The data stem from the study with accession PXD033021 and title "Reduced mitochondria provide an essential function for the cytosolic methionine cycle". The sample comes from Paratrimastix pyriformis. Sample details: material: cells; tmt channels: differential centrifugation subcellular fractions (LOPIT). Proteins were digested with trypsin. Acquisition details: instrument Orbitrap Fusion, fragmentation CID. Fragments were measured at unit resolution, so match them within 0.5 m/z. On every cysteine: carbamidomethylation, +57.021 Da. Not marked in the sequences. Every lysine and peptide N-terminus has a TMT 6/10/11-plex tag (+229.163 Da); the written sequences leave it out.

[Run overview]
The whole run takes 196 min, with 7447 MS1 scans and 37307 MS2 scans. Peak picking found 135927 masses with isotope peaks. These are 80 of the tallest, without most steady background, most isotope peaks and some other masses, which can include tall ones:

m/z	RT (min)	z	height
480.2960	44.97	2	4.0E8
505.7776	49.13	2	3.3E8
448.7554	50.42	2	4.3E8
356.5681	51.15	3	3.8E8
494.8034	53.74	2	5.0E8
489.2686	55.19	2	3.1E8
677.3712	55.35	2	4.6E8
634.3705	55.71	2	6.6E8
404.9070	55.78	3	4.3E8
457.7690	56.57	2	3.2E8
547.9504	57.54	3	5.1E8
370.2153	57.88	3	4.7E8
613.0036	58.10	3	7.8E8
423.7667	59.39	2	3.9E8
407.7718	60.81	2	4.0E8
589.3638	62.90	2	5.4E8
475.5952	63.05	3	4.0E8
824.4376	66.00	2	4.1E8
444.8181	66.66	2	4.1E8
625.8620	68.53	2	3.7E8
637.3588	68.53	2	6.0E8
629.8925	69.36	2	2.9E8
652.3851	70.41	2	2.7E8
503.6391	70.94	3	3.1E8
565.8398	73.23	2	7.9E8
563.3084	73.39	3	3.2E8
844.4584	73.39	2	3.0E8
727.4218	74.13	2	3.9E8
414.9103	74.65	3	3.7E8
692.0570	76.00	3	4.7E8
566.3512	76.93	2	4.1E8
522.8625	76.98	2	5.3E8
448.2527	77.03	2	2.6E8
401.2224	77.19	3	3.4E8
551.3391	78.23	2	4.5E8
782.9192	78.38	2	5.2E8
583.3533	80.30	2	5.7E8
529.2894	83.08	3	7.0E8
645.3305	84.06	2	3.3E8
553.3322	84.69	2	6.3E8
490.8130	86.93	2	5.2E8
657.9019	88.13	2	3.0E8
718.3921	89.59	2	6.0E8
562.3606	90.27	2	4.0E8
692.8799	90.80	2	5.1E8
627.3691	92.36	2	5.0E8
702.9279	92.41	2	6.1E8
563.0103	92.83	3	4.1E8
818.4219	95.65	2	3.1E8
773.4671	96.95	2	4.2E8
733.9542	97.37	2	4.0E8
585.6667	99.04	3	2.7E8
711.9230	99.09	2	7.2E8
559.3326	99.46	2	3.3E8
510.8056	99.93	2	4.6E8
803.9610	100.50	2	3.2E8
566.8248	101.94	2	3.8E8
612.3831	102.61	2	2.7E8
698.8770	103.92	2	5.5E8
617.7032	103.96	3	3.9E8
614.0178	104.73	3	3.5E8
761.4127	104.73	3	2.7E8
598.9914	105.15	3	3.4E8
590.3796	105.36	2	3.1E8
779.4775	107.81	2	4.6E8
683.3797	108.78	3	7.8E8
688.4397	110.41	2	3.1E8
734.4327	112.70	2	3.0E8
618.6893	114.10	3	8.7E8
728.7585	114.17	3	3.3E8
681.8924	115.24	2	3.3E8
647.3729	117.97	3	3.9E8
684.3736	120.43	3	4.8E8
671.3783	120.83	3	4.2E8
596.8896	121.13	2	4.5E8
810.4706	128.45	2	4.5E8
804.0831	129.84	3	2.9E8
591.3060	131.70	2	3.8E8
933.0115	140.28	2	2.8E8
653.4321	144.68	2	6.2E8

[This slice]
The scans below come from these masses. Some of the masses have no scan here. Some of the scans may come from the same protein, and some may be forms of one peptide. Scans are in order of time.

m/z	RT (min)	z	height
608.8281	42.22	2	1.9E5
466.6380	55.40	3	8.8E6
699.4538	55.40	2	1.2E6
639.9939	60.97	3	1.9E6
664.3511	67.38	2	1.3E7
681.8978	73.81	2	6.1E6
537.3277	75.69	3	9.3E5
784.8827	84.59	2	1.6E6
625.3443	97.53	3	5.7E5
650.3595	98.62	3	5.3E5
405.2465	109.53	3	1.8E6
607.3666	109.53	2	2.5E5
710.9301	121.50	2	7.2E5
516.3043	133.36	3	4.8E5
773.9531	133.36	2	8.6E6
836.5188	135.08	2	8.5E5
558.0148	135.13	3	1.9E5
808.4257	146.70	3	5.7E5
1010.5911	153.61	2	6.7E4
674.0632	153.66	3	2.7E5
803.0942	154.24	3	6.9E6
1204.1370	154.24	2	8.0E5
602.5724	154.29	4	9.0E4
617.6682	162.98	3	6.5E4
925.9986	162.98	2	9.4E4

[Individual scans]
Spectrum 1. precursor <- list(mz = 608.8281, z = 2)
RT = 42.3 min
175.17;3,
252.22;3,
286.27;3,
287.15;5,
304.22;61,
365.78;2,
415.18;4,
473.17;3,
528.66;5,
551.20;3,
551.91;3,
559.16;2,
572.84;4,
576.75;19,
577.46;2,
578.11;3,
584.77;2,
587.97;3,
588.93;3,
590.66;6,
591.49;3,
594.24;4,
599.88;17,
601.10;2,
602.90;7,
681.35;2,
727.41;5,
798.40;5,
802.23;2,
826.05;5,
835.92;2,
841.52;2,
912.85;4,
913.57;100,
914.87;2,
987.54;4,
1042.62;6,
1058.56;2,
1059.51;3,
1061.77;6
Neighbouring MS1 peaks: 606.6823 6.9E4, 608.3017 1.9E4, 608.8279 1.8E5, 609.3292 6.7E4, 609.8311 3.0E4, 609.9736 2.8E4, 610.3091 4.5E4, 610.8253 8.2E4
Matched peaks: 175.17 y1 +R; 304.22 y2 +E; 415.18 b2 +GQ; 727.41 b5 +LAQ; 798.40 b6 +A; 913.57 b7 +D; 1042.62 b8 +E; 286.27 y2-H2O; 473.17 y4-NH3; 599.88 parent-H2O 2+
Top candidate: GQLAQADER, probability 0.95

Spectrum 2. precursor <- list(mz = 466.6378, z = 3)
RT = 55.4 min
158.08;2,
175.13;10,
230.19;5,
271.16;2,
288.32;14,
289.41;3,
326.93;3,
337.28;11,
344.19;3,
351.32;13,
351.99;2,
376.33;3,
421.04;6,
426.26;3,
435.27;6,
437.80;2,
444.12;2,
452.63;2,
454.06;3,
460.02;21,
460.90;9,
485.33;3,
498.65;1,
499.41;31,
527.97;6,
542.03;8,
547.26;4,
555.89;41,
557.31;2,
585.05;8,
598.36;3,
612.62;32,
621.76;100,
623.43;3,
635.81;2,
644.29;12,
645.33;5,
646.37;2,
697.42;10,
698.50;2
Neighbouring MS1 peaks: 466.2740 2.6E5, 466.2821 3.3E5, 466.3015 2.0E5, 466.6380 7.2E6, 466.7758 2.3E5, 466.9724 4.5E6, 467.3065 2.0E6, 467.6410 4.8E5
Matched peaks: 175.13 y1 +R; 288.32 y2 +L; 697.42 y6; 527.97 y7 2+ +K; 344.19 b1 +N; 351.32 b2 2+ +K; 435.27 b4 2+ +PA; 499.41 b5 2+ +Q; 555.89 b6 2+ +I; 612.62 b7 2+ +L; 271.16 y2-NH3; 698.50 y6 isotope
Top candidate: NKPAQILR, probability 0.85 / something unlisted, probability 0.15

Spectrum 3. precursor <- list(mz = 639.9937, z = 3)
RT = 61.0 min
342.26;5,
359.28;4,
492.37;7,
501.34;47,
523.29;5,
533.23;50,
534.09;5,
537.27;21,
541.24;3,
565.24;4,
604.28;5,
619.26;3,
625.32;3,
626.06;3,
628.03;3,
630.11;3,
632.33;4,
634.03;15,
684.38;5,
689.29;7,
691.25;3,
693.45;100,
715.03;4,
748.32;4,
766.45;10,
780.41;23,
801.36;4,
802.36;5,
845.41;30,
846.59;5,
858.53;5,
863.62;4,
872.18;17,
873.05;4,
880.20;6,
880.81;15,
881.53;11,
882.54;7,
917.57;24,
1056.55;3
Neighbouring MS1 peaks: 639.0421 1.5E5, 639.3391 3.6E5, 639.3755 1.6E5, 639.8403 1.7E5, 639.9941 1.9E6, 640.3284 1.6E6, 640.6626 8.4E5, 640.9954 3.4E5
Matched peaks: 359.28 y3 +PSR; 604.28 y6 +GGM; 691.25 y7 +S; 748.32 y8 +G; 845.41 y9 +P; 501.34 y10 2+ +R; 693.45 y14 2+; 801.36 y16 2+ +TD; 533.23 b3 +STD; 632.33 b4 +V; 689.29 b5 +G; 802.36 b6 +L; 917.57 b7 +D; 537.27 b8 2+ +R; 715.03 b13 2+; 780.41 b14 2+ +M; 872.18 b16 2+ +PS; 1056.55 b8-NH3; 634.03 parent-H2O 3+; 534.09 b3 isotope; 846.59 y9 isotope
Top candidate: STDVGLDRPGSGGMPSR, probability 0.99

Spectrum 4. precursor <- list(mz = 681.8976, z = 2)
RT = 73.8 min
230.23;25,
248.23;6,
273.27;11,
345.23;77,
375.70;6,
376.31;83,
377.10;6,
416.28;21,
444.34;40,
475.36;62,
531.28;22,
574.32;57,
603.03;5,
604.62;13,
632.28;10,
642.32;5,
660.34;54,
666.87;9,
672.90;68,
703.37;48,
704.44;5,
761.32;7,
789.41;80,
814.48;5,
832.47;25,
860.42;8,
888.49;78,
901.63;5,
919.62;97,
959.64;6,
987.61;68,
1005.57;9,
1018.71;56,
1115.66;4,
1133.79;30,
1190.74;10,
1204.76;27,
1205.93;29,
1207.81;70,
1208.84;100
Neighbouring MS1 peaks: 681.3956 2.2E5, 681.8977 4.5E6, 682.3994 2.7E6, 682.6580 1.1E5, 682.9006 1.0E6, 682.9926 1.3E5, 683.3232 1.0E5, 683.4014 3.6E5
Matched peaks: 376.31 y1 +K; 475.36 y2 +V; 574.32 y3 +V; 703.37 y4 +Q(+0.98); 832.47 y5 +E; 919.62 y6 +S; 1018.71 y7 +V; 345.23 b1 +D; 444.34 b2 +V; 531.28 b3 +S; 660.34 b4 +E; 789.41 b5 +Q(+0.98); 888.49 b6 +V; 987.61 b7 +V; 814.48 y5-H2O; 901.63 y6-H2O; 642.32 b4-H2O; 416.28 a2; 632.28 a4; 761.32 a5; 860.42 a6; 959.64 a7; 672.90 parent-H2O 2+; 704.44 y4 isotope
Top candidate: DVSEQ(+0.98)VVK, probability 0.99

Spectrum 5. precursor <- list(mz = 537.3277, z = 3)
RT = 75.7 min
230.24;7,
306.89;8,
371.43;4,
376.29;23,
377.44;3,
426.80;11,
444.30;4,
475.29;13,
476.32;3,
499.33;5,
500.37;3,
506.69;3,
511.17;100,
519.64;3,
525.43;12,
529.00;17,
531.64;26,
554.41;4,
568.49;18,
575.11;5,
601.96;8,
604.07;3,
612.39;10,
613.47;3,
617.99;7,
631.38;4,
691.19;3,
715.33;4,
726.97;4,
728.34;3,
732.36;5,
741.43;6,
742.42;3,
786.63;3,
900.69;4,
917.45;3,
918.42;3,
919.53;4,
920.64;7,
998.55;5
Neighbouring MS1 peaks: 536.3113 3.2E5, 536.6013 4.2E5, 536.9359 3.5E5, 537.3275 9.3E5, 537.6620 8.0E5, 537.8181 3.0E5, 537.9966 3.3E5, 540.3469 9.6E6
Matched peaks: 376.29 y1 +K; 475.29 y2 +V; 499.33 b3 +VAV; 568.49 b8 2+; 617.99 b9 2+ +V; 612.39 y3 or b4; 531.64 parent-H2O 3+; 377.44 y1 isotope; 476.32 y2 isotope
Top candidate: VAVLEQEHVK, probability 0.99

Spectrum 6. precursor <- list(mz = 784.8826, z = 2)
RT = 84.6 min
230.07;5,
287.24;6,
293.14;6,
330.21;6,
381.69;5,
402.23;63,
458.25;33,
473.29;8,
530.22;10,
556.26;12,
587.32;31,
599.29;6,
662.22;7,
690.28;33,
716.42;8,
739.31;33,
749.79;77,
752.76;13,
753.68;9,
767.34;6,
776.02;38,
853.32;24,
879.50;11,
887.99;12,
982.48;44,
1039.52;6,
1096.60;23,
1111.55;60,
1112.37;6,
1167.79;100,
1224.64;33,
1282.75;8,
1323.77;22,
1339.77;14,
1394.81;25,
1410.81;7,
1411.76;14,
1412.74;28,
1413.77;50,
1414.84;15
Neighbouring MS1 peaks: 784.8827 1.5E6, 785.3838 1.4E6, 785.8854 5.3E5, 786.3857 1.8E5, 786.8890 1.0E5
Matched peaks: 458.25 y4; 587.32 y5 +E; 716.42 y6 +E; 879.50 y7 +Y; 1039.52 y8 +C; 1096.60 y9 +G; 1167.79 y10 +A; 1282.75 y11 +D; 287.24 b1 +G; 402.23 b2 +D; 473.29 b3 +A; 530.22 b4 +G; 690.28 b5 +C; 853.32 b6 +Y; 982.48 b7 +E; 1111.55 b8 +E; 1224.64 b9 +L; 1323.77 b10 +V; 1394.81 b11 +A; 662.22 a5; 776.02 parent-H2O 2+; 1112.37 b8 isotope
Top candidate: GDAGCYEELVAR, probability 0.99

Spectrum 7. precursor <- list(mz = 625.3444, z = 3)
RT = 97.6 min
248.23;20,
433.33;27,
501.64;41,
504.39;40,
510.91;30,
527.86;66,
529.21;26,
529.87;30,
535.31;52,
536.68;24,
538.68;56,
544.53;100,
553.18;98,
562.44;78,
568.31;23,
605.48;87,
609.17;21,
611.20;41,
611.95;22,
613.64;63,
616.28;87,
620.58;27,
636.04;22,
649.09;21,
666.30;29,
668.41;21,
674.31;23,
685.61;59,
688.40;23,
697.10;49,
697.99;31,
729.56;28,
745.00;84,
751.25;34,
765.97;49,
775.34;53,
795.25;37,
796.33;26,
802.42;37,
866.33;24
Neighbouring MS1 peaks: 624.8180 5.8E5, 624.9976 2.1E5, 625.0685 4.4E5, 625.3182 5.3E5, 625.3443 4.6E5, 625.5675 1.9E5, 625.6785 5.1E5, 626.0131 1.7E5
Matched peaks: 674.31 y5; 802.42 y6 +Q; 544.53 y9 2+ +ATL; 688.40 b5; 536.68 b9 2+; 729.56 b12 2+ +QQE; 529.21 y4-NH3; 649.09 y11-H2O 2+; 527.86 b9-H2O 2+
Top candidate: AATSQVATLQQELER, probability 0.70 / something unlisted, probability 0.30

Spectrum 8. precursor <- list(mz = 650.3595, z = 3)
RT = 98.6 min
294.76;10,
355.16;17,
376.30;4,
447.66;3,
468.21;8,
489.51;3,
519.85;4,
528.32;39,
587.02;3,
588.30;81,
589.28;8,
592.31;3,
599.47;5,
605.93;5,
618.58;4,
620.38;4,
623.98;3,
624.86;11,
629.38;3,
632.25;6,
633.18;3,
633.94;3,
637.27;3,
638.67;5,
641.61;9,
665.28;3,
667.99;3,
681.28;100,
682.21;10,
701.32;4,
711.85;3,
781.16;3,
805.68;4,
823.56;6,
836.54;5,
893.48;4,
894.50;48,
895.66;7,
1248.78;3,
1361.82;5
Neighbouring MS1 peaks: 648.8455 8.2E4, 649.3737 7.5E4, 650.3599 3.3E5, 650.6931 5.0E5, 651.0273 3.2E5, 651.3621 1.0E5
Matched peaks: 376.30 y1 +K; 588.30 y3 +PD; 294.76 y3 2+; 701.32 y4 +L; 528.32 y7 2+ +PEQ; 620.38 y9 2+ +LA; 823.56 b5; 894.50 b6 +A; 1248.78 b9 +PEQ; 624.86 b9 2+; 1361.82 b10 +L; 681.28 b10 2+; 589.28 y3 isotope; 895.66 b6 isotope
Top candidate: STEYLAPEQLPDK, probability 0.99

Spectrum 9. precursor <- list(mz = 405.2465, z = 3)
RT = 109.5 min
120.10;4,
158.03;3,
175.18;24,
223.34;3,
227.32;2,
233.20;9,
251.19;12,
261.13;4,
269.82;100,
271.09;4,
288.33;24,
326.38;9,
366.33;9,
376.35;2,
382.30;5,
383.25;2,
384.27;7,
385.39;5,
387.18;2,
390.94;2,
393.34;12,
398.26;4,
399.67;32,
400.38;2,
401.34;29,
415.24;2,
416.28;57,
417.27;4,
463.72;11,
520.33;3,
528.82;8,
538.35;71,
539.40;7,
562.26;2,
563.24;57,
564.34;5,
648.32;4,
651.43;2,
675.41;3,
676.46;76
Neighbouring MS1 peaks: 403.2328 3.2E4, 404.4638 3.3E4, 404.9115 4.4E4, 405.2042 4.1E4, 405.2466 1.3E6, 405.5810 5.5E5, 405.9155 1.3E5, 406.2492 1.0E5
Matched peaks: 175.18 y1 +R; 288.33 y2 +L; 401.34 y3 +L; 538.35 y4 +H; 269.82 y4 2+; 651.43 y5 +L; 326.38 y5 2+; 416.28 b2 +AD; 563.24 b3 +F; 676.46 b4 +L; 463.72 b6 2+ +HL; 384.27 y3-NH3; 120.10 imm(F); 417.27 b2 isotope; 539.40 y4 isotope; 564.34 b3 isotope
Top candidate: ADFLHLLR, probability 0.99

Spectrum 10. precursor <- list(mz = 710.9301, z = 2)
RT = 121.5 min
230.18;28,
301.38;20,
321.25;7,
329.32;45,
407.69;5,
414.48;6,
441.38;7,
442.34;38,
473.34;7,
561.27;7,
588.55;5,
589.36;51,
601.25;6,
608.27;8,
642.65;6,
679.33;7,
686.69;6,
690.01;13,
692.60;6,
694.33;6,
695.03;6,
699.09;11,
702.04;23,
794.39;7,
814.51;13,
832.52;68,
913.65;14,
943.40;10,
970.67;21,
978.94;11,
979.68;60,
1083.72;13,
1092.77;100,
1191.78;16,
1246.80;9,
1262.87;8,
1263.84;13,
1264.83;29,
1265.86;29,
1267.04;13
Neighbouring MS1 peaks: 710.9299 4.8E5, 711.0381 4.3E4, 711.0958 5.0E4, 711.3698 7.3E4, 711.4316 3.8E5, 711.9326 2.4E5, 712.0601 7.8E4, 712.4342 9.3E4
Matched peaks: 832.52 y7; 979.68 y8 +F; 1092.77 y9 +I; 329.32 b1 +V; 442.34 b2 +I; 589.36 b3 +F; 686.69 b4 +P; 814.51 b5 +Q; 913.65 b6 +V; 970.67 b7 +G; 1083.72 b8 +I; 1246.80 b9 +Y; 321.25 y2-NH3; 301.38 a1; 414.48 a2; 702.04 parent-H2O 2+
Top candidate: VIFPQVGIYR, probability 0.99

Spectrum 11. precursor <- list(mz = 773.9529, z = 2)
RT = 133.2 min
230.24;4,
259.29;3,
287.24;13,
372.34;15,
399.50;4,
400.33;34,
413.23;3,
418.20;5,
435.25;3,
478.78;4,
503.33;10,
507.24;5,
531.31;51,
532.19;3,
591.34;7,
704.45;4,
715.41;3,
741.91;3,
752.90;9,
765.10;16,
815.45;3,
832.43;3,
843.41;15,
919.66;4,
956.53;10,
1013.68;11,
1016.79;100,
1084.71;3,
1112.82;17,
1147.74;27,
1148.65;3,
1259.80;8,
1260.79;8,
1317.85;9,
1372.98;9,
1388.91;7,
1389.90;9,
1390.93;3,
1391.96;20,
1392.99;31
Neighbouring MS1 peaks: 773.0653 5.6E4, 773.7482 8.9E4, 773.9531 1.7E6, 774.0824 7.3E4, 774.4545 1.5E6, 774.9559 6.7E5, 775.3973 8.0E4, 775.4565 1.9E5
Matched peaks: 435.25 y3 +FLR; 591.34 y5 +GV; 704.45 y6 +I; 832.43 y7 +Q; 919.66 y8 +S; 1016.79 y9 +P; 1147.74 y10 +M; 1260.79 y11 +L; 287.24 b1 +G; 400.33 b2 +L; 531.31 b3 +M; 715.41 b5 +PS; 843.41 b6 +Q; 956.53 b7 +I; 1013.68 b8 +G; 1112.82 b9 +V; 1259.80 b10 +F; 1372.98 b11 +L; 418.20 y3-NH3; 259.29 a1; 372.34 a2; 503.33 a3; 1084.71 a9; 765.10 parent-H2O 2+; 532.19 b3 isotope; 1148.65 y10 isotope
Top candidate: GLMPSQIGVFLR, probability 0.99

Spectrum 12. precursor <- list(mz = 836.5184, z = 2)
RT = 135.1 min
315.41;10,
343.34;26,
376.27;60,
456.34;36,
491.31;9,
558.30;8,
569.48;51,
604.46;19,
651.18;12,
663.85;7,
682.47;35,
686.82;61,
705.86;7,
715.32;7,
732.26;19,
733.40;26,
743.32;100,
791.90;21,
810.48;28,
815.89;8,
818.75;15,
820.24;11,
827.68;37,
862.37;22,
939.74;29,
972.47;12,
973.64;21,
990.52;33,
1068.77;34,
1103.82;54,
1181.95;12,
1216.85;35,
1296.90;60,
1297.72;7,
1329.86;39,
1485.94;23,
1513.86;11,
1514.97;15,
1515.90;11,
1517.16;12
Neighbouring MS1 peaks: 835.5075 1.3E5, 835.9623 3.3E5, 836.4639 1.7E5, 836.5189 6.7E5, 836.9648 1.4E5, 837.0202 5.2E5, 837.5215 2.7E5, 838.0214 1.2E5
Matched peaks: 376.27 y1 +K; 491.31 y2 +D; 604.46 y3 +L; 733.40 y4 +E; 862.37 y5 +E; 990.52 y6 +Q; 1103.82 y7 +L; 1216.85 y8 +L; 1329.86 y9 +L; 343.34 b1 +I; 456.34 b2 +L; 569.48 b3 +L; 682.47 b4 +L; 810.48 b5 +Q; 939.74 b6 +E; 1068.77 b7 +E; 1181.95 b8 +L; 1296.90 b9 +D; 715.32 y4-H2O; 972.47 y6-H2O; 973.64 y6-NH3; 315.41 a1; 827.68 parent-H2O 2+; 1297.72 b9 isotope
Top candidate: ILLLQEELDK, probability 0.99

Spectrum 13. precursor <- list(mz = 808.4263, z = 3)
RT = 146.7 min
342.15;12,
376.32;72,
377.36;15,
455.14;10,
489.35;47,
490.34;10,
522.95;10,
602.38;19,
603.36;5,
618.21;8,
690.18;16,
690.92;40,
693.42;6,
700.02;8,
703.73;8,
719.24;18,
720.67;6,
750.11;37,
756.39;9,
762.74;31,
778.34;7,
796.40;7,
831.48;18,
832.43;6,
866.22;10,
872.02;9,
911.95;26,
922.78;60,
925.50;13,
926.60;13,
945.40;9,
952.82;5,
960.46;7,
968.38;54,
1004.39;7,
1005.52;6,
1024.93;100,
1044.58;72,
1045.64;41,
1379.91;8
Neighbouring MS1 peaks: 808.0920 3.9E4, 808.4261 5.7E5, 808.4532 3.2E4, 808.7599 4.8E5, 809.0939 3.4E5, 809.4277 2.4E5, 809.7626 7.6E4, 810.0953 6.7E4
Matched peaks: 376.32 y1 +K; 489.35 y2 +I; 602.38 y3 +L; 762.74 y4 +C; 925.50 y5 +Y; 1379.91 y9; 690.18 y9 2+; 719.24 b5; 945.40 b7 +PE; 1044.58 b8 +V; 522.95 b8 2+; 693.42 b11 2+ +PED; 750.11 b12 2+ +I; 831.48 b13 2+ +Y; 968.38 b15 2+ +CL; 1024.93 b16 2+ +I; 952.82 y14-H2O 2+; 377.36 y1 isotope; 490.34 y2 isotope; 603.36 y3 isotope; 1045.64 b8 isotope
Top candidate: VN(+0.98)GM(+15.99)APEVPEDIYCLIK, probability 0.90

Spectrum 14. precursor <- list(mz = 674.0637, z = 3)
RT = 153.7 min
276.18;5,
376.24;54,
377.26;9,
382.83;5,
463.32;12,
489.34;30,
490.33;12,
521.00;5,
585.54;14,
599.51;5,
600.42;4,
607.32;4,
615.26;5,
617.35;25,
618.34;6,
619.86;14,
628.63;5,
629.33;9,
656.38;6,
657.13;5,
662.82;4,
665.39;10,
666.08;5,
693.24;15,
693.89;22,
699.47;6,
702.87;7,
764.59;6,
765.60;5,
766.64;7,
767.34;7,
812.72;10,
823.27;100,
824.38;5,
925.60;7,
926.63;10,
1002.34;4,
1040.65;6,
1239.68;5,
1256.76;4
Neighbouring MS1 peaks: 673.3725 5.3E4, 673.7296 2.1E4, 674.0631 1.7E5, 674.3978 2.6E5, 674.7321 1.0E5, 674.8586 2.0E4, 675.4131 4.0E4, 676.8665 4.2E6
Matched peaks: 376.24 y1 +K; 489.34 y2 +L; 617.35 y3 +Q; 764.59 y4 +F; 382.83 y4 2+; 699.47 b4; 812.72 b5 +L; 925.60 b6 +L; 463.32 b6 2+; 1040.65 b7 +D; 521.00 b7 2+; 585.54 b8 2+ +E; 1256.76 b9 +S; 629.33 b9 2+; 823.27 b12 2+ +FQL; 599.51 y3-H2O; 1239.68 b9-NH3; 619.86 b9-H2O 2+; 377.26 y1 isotope; 490.33 y2 isotope; 618.34 y3 isotope
Top candidate: LENILLDESFQLK, probability 0.99

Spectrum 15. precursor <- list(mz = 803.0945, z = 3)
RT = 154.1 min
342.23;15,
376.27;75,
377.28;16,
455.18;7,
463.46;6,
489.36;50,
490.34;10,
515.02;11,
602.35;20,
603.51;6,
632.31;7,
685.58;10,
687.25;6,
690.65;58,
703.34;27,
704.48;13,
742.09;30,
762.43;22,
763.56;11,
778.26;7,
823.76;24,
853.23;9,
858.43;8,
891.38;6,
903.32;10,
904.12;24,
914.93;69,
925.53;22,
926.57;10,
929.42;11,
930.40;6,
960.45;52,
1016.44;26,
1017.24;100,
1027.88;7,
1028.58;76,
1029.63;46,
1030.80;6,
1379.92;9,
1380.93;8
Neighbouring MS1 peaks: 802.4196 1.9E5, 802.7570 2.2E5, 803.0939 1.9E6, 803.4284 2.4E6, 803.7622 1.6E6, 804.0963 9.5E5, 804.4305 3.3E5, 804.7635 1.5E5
Against scan 13, the neutral mass is about 16.00 Da lighter. Recurring here: scan 13's y1, y2, y3, y4, y5 and y9 2+. Shifted by that mass, divided by the ion's charge: that scan's b5 to 703.34, b7 to 929.42, b8 to 1028.58, b8 2+ to 515.02, b11 2+ to 685.58.
Matched peaks: 376.27 y1 +K; 489.36 y2 +I; 602.35 y3 +L; 762.43 y4 +C; 925.53 y5 +Y; 463.46 y5 2+; 690.65 y9 2+; 853.23 y12 2+ +PEV; 632.31 b4; 703.34 b5 +A; 929.42 b7 +PE; 1028.58 b8 +V; 515.02 b8 2+; 685.58 b11 2+ +PED; 742.09 b12 2+ +I; 823.76 b13 2+ +Y; 903.32 b14 2+ +C; 960.45 b15 2+ +L; 1016.44 b16 2+ +I; 377.28 y1 isotope; 490.34 y2 isotope; 603.51 y3 isotope; 704.48 b5 isotope; 763.56 y4 isotope; 926.57 y5 isotope; 930.40 b7 isotope; 1029.63 b8 isotope
Top candidate: VN(+0.98)GMAPEVPEDIYCLIK, probability 0.95

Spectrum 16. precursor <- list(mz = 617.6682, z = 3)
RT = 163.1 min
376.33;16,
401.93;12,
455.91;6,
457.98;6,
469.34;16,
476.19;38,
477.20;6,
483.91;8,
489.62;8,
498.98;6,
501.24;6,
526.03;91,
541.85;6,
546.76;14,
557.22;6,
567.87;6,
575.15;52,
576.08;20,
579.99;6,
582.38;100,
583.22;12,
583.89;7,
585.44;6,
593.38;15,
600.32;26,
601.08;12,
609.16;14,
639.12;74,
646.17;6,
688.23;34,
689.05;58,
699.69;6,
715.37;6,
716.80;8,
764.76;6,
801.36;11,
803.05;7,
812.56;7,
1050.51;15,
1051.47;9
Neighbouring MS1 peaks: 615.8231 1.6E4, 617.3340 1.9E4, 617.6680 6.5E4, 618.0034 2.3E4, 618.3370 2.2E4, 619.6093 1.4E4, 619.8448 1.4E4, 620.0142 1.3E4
Matched peaks: 476.19 y4; 575.15 y5 +V; 688.23 y6 +L; 801.36 y7 +I; 501.24 b3 +SAL; 469.34 b6 2+ +ECF; 1050.51 b7 +L; 526.03 b7 2+; 582.38 b8 2+ +I; 639.12 b9 2+ +L; 557.22 y5-H2O; 477.20 y4 isotope; 576.08 y5 isotope; 1051.47 b7 isotope
Top candidate: SALECFLILVDEGR, probability 0.90

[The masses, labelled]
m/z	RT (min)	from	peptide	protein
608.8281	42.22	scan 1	GQLAQADER	Vacuolar protein 8 (A0ABQ8UQA5)
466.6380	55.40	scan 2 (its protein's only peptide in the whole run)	NKPAQILR	Proteasome subunit beta type-7 (A0ABQ8V282) (rests on one peptide)
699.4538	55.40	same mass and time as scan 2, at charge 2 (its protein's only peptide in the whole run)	NKPAQILR	Proteasome subunit beta type-7 (A0ABQ8V282) (rests on one peptide)
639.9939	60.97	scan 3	STDVGLDRPGSGGMPSR	Syntaxin of plants SYP7 (A0ABQ8UWP0)
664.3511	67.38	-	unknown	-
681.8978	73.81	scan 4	DVSEQ(+0.98)VVK	40S ribosomal protein S13 (A0ABQ8V238)
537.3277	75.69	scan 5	VAVLEQEHVK	Vacuolar protein 8 (A0ABQ8UQA5)
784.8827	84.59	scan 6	GDAGCYEELVAR	Ribonuclease H2 subunit B (A0ABQ8UE74)
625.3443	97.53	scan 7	AATSQVATLQQELER (uncertain)	Vacuolar protein 8 (A0ABQ8UQA5), if the peptide is right
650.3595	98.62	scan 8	STEYLAPEQLPDK	Ribonuclease H2 subunit B (A0ABQ8UE74)
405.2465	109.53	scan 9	ADFLHLLR	Syntaxin of plants SYP7 (A0ABQ8UWP0)
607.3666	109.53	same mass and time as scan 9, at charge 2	ADFLHLLR	Syntaxin of plants SYP7 (A0ABQ8UWP0)
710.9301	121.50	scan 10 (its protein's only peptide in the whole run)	VIFPQVGIYR	Uncharacterized protein (A0ABQ8UA66) (rests on one peptide)
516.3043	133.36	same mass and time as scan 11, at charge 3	GLMPSQIGVFLR	40S ribosomal protein S13 (A0ABQ8V238)
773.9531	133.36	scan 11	GLMPSQIGVFLR	40S ribosomal protein S13 (A0ABQ8V238)
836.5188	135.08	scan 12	ILLLQEELDK	Vacuolar protein 8 (A0ABQ8UQA5)
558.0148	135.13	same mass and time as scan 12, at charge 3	ILLLQEELDK	Vacuolar protein 8 (A0ABQ8UQA5)
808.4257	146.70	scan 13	VN(+0.98)GM(+15.99)APEVPEDIYCLIK	40S ribosomal protein S13 (A0ABQ8V238)
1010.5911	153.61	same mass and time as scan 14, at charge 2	LENILLDESFQLK	Ribonuclease H2 subunit B (A0ABQ8UE74)
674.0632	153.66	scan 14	LENILLDESFQLK	Ribonuclease H2 subunit B (A0ABQ8UE74)
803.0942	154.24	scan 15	VN(+0.98)GMAPEVPEDIYCLIK	40S ribosomal protein S13 (A0ABQ8V238)
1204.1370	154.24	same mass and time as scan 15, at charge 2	VN(+0.98)GMAPEVPEDIYCLIK	40S ribosomal protein S13 (A0ABQ8V238)
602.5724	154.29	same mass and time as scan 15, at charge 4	VN(+0.98)GMAPEVPEDIYCLIK	40S ribosomal protein S13 (A0ABQ8V238)
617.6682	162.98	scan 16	SALECFLILVDEGR	Vacuolar protein 8 (A0ABQ8UQA5)
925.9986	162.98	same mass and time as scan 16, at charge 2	SALECFLILVDEGR	Vacuolar protein 8 (A0ABQ8UQA5)

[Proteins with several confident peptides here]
- Scans 1, 5, 12 and 16: 4 peptides of Vacuolar protein 8 (PAPYR_2405, A0ABQ8UQA5). These scans cover residues 1975-1983, 2528-2537, 2689-2698 and 3626-3639 of its 4394 residues. Scan 7 may belong here too.
- Scans 3 and 9: 2 peptides of Syntaxin of plants SYP7 (PAPYR_77, A0ABQ8UWP0). These scans cover residues 115-122 and 180-196 of its 333 residues.
- Scans 4, 11, 13 and 15: 3 peptides of 40S ribosomal protein S13 (PAPYR_401, A0ABQ8V238). These scans cover residues 32-39, 44-55 and 77-93 of its 151 residues.
- Scans 6, 8 and 14: 3 peptides of Ribonuclease H2 subunit B (PAPYR_6949, A0ABQ8UE74). These scans cover residues 703-715, 736-748 and 1033-1044 of its 1064 residues.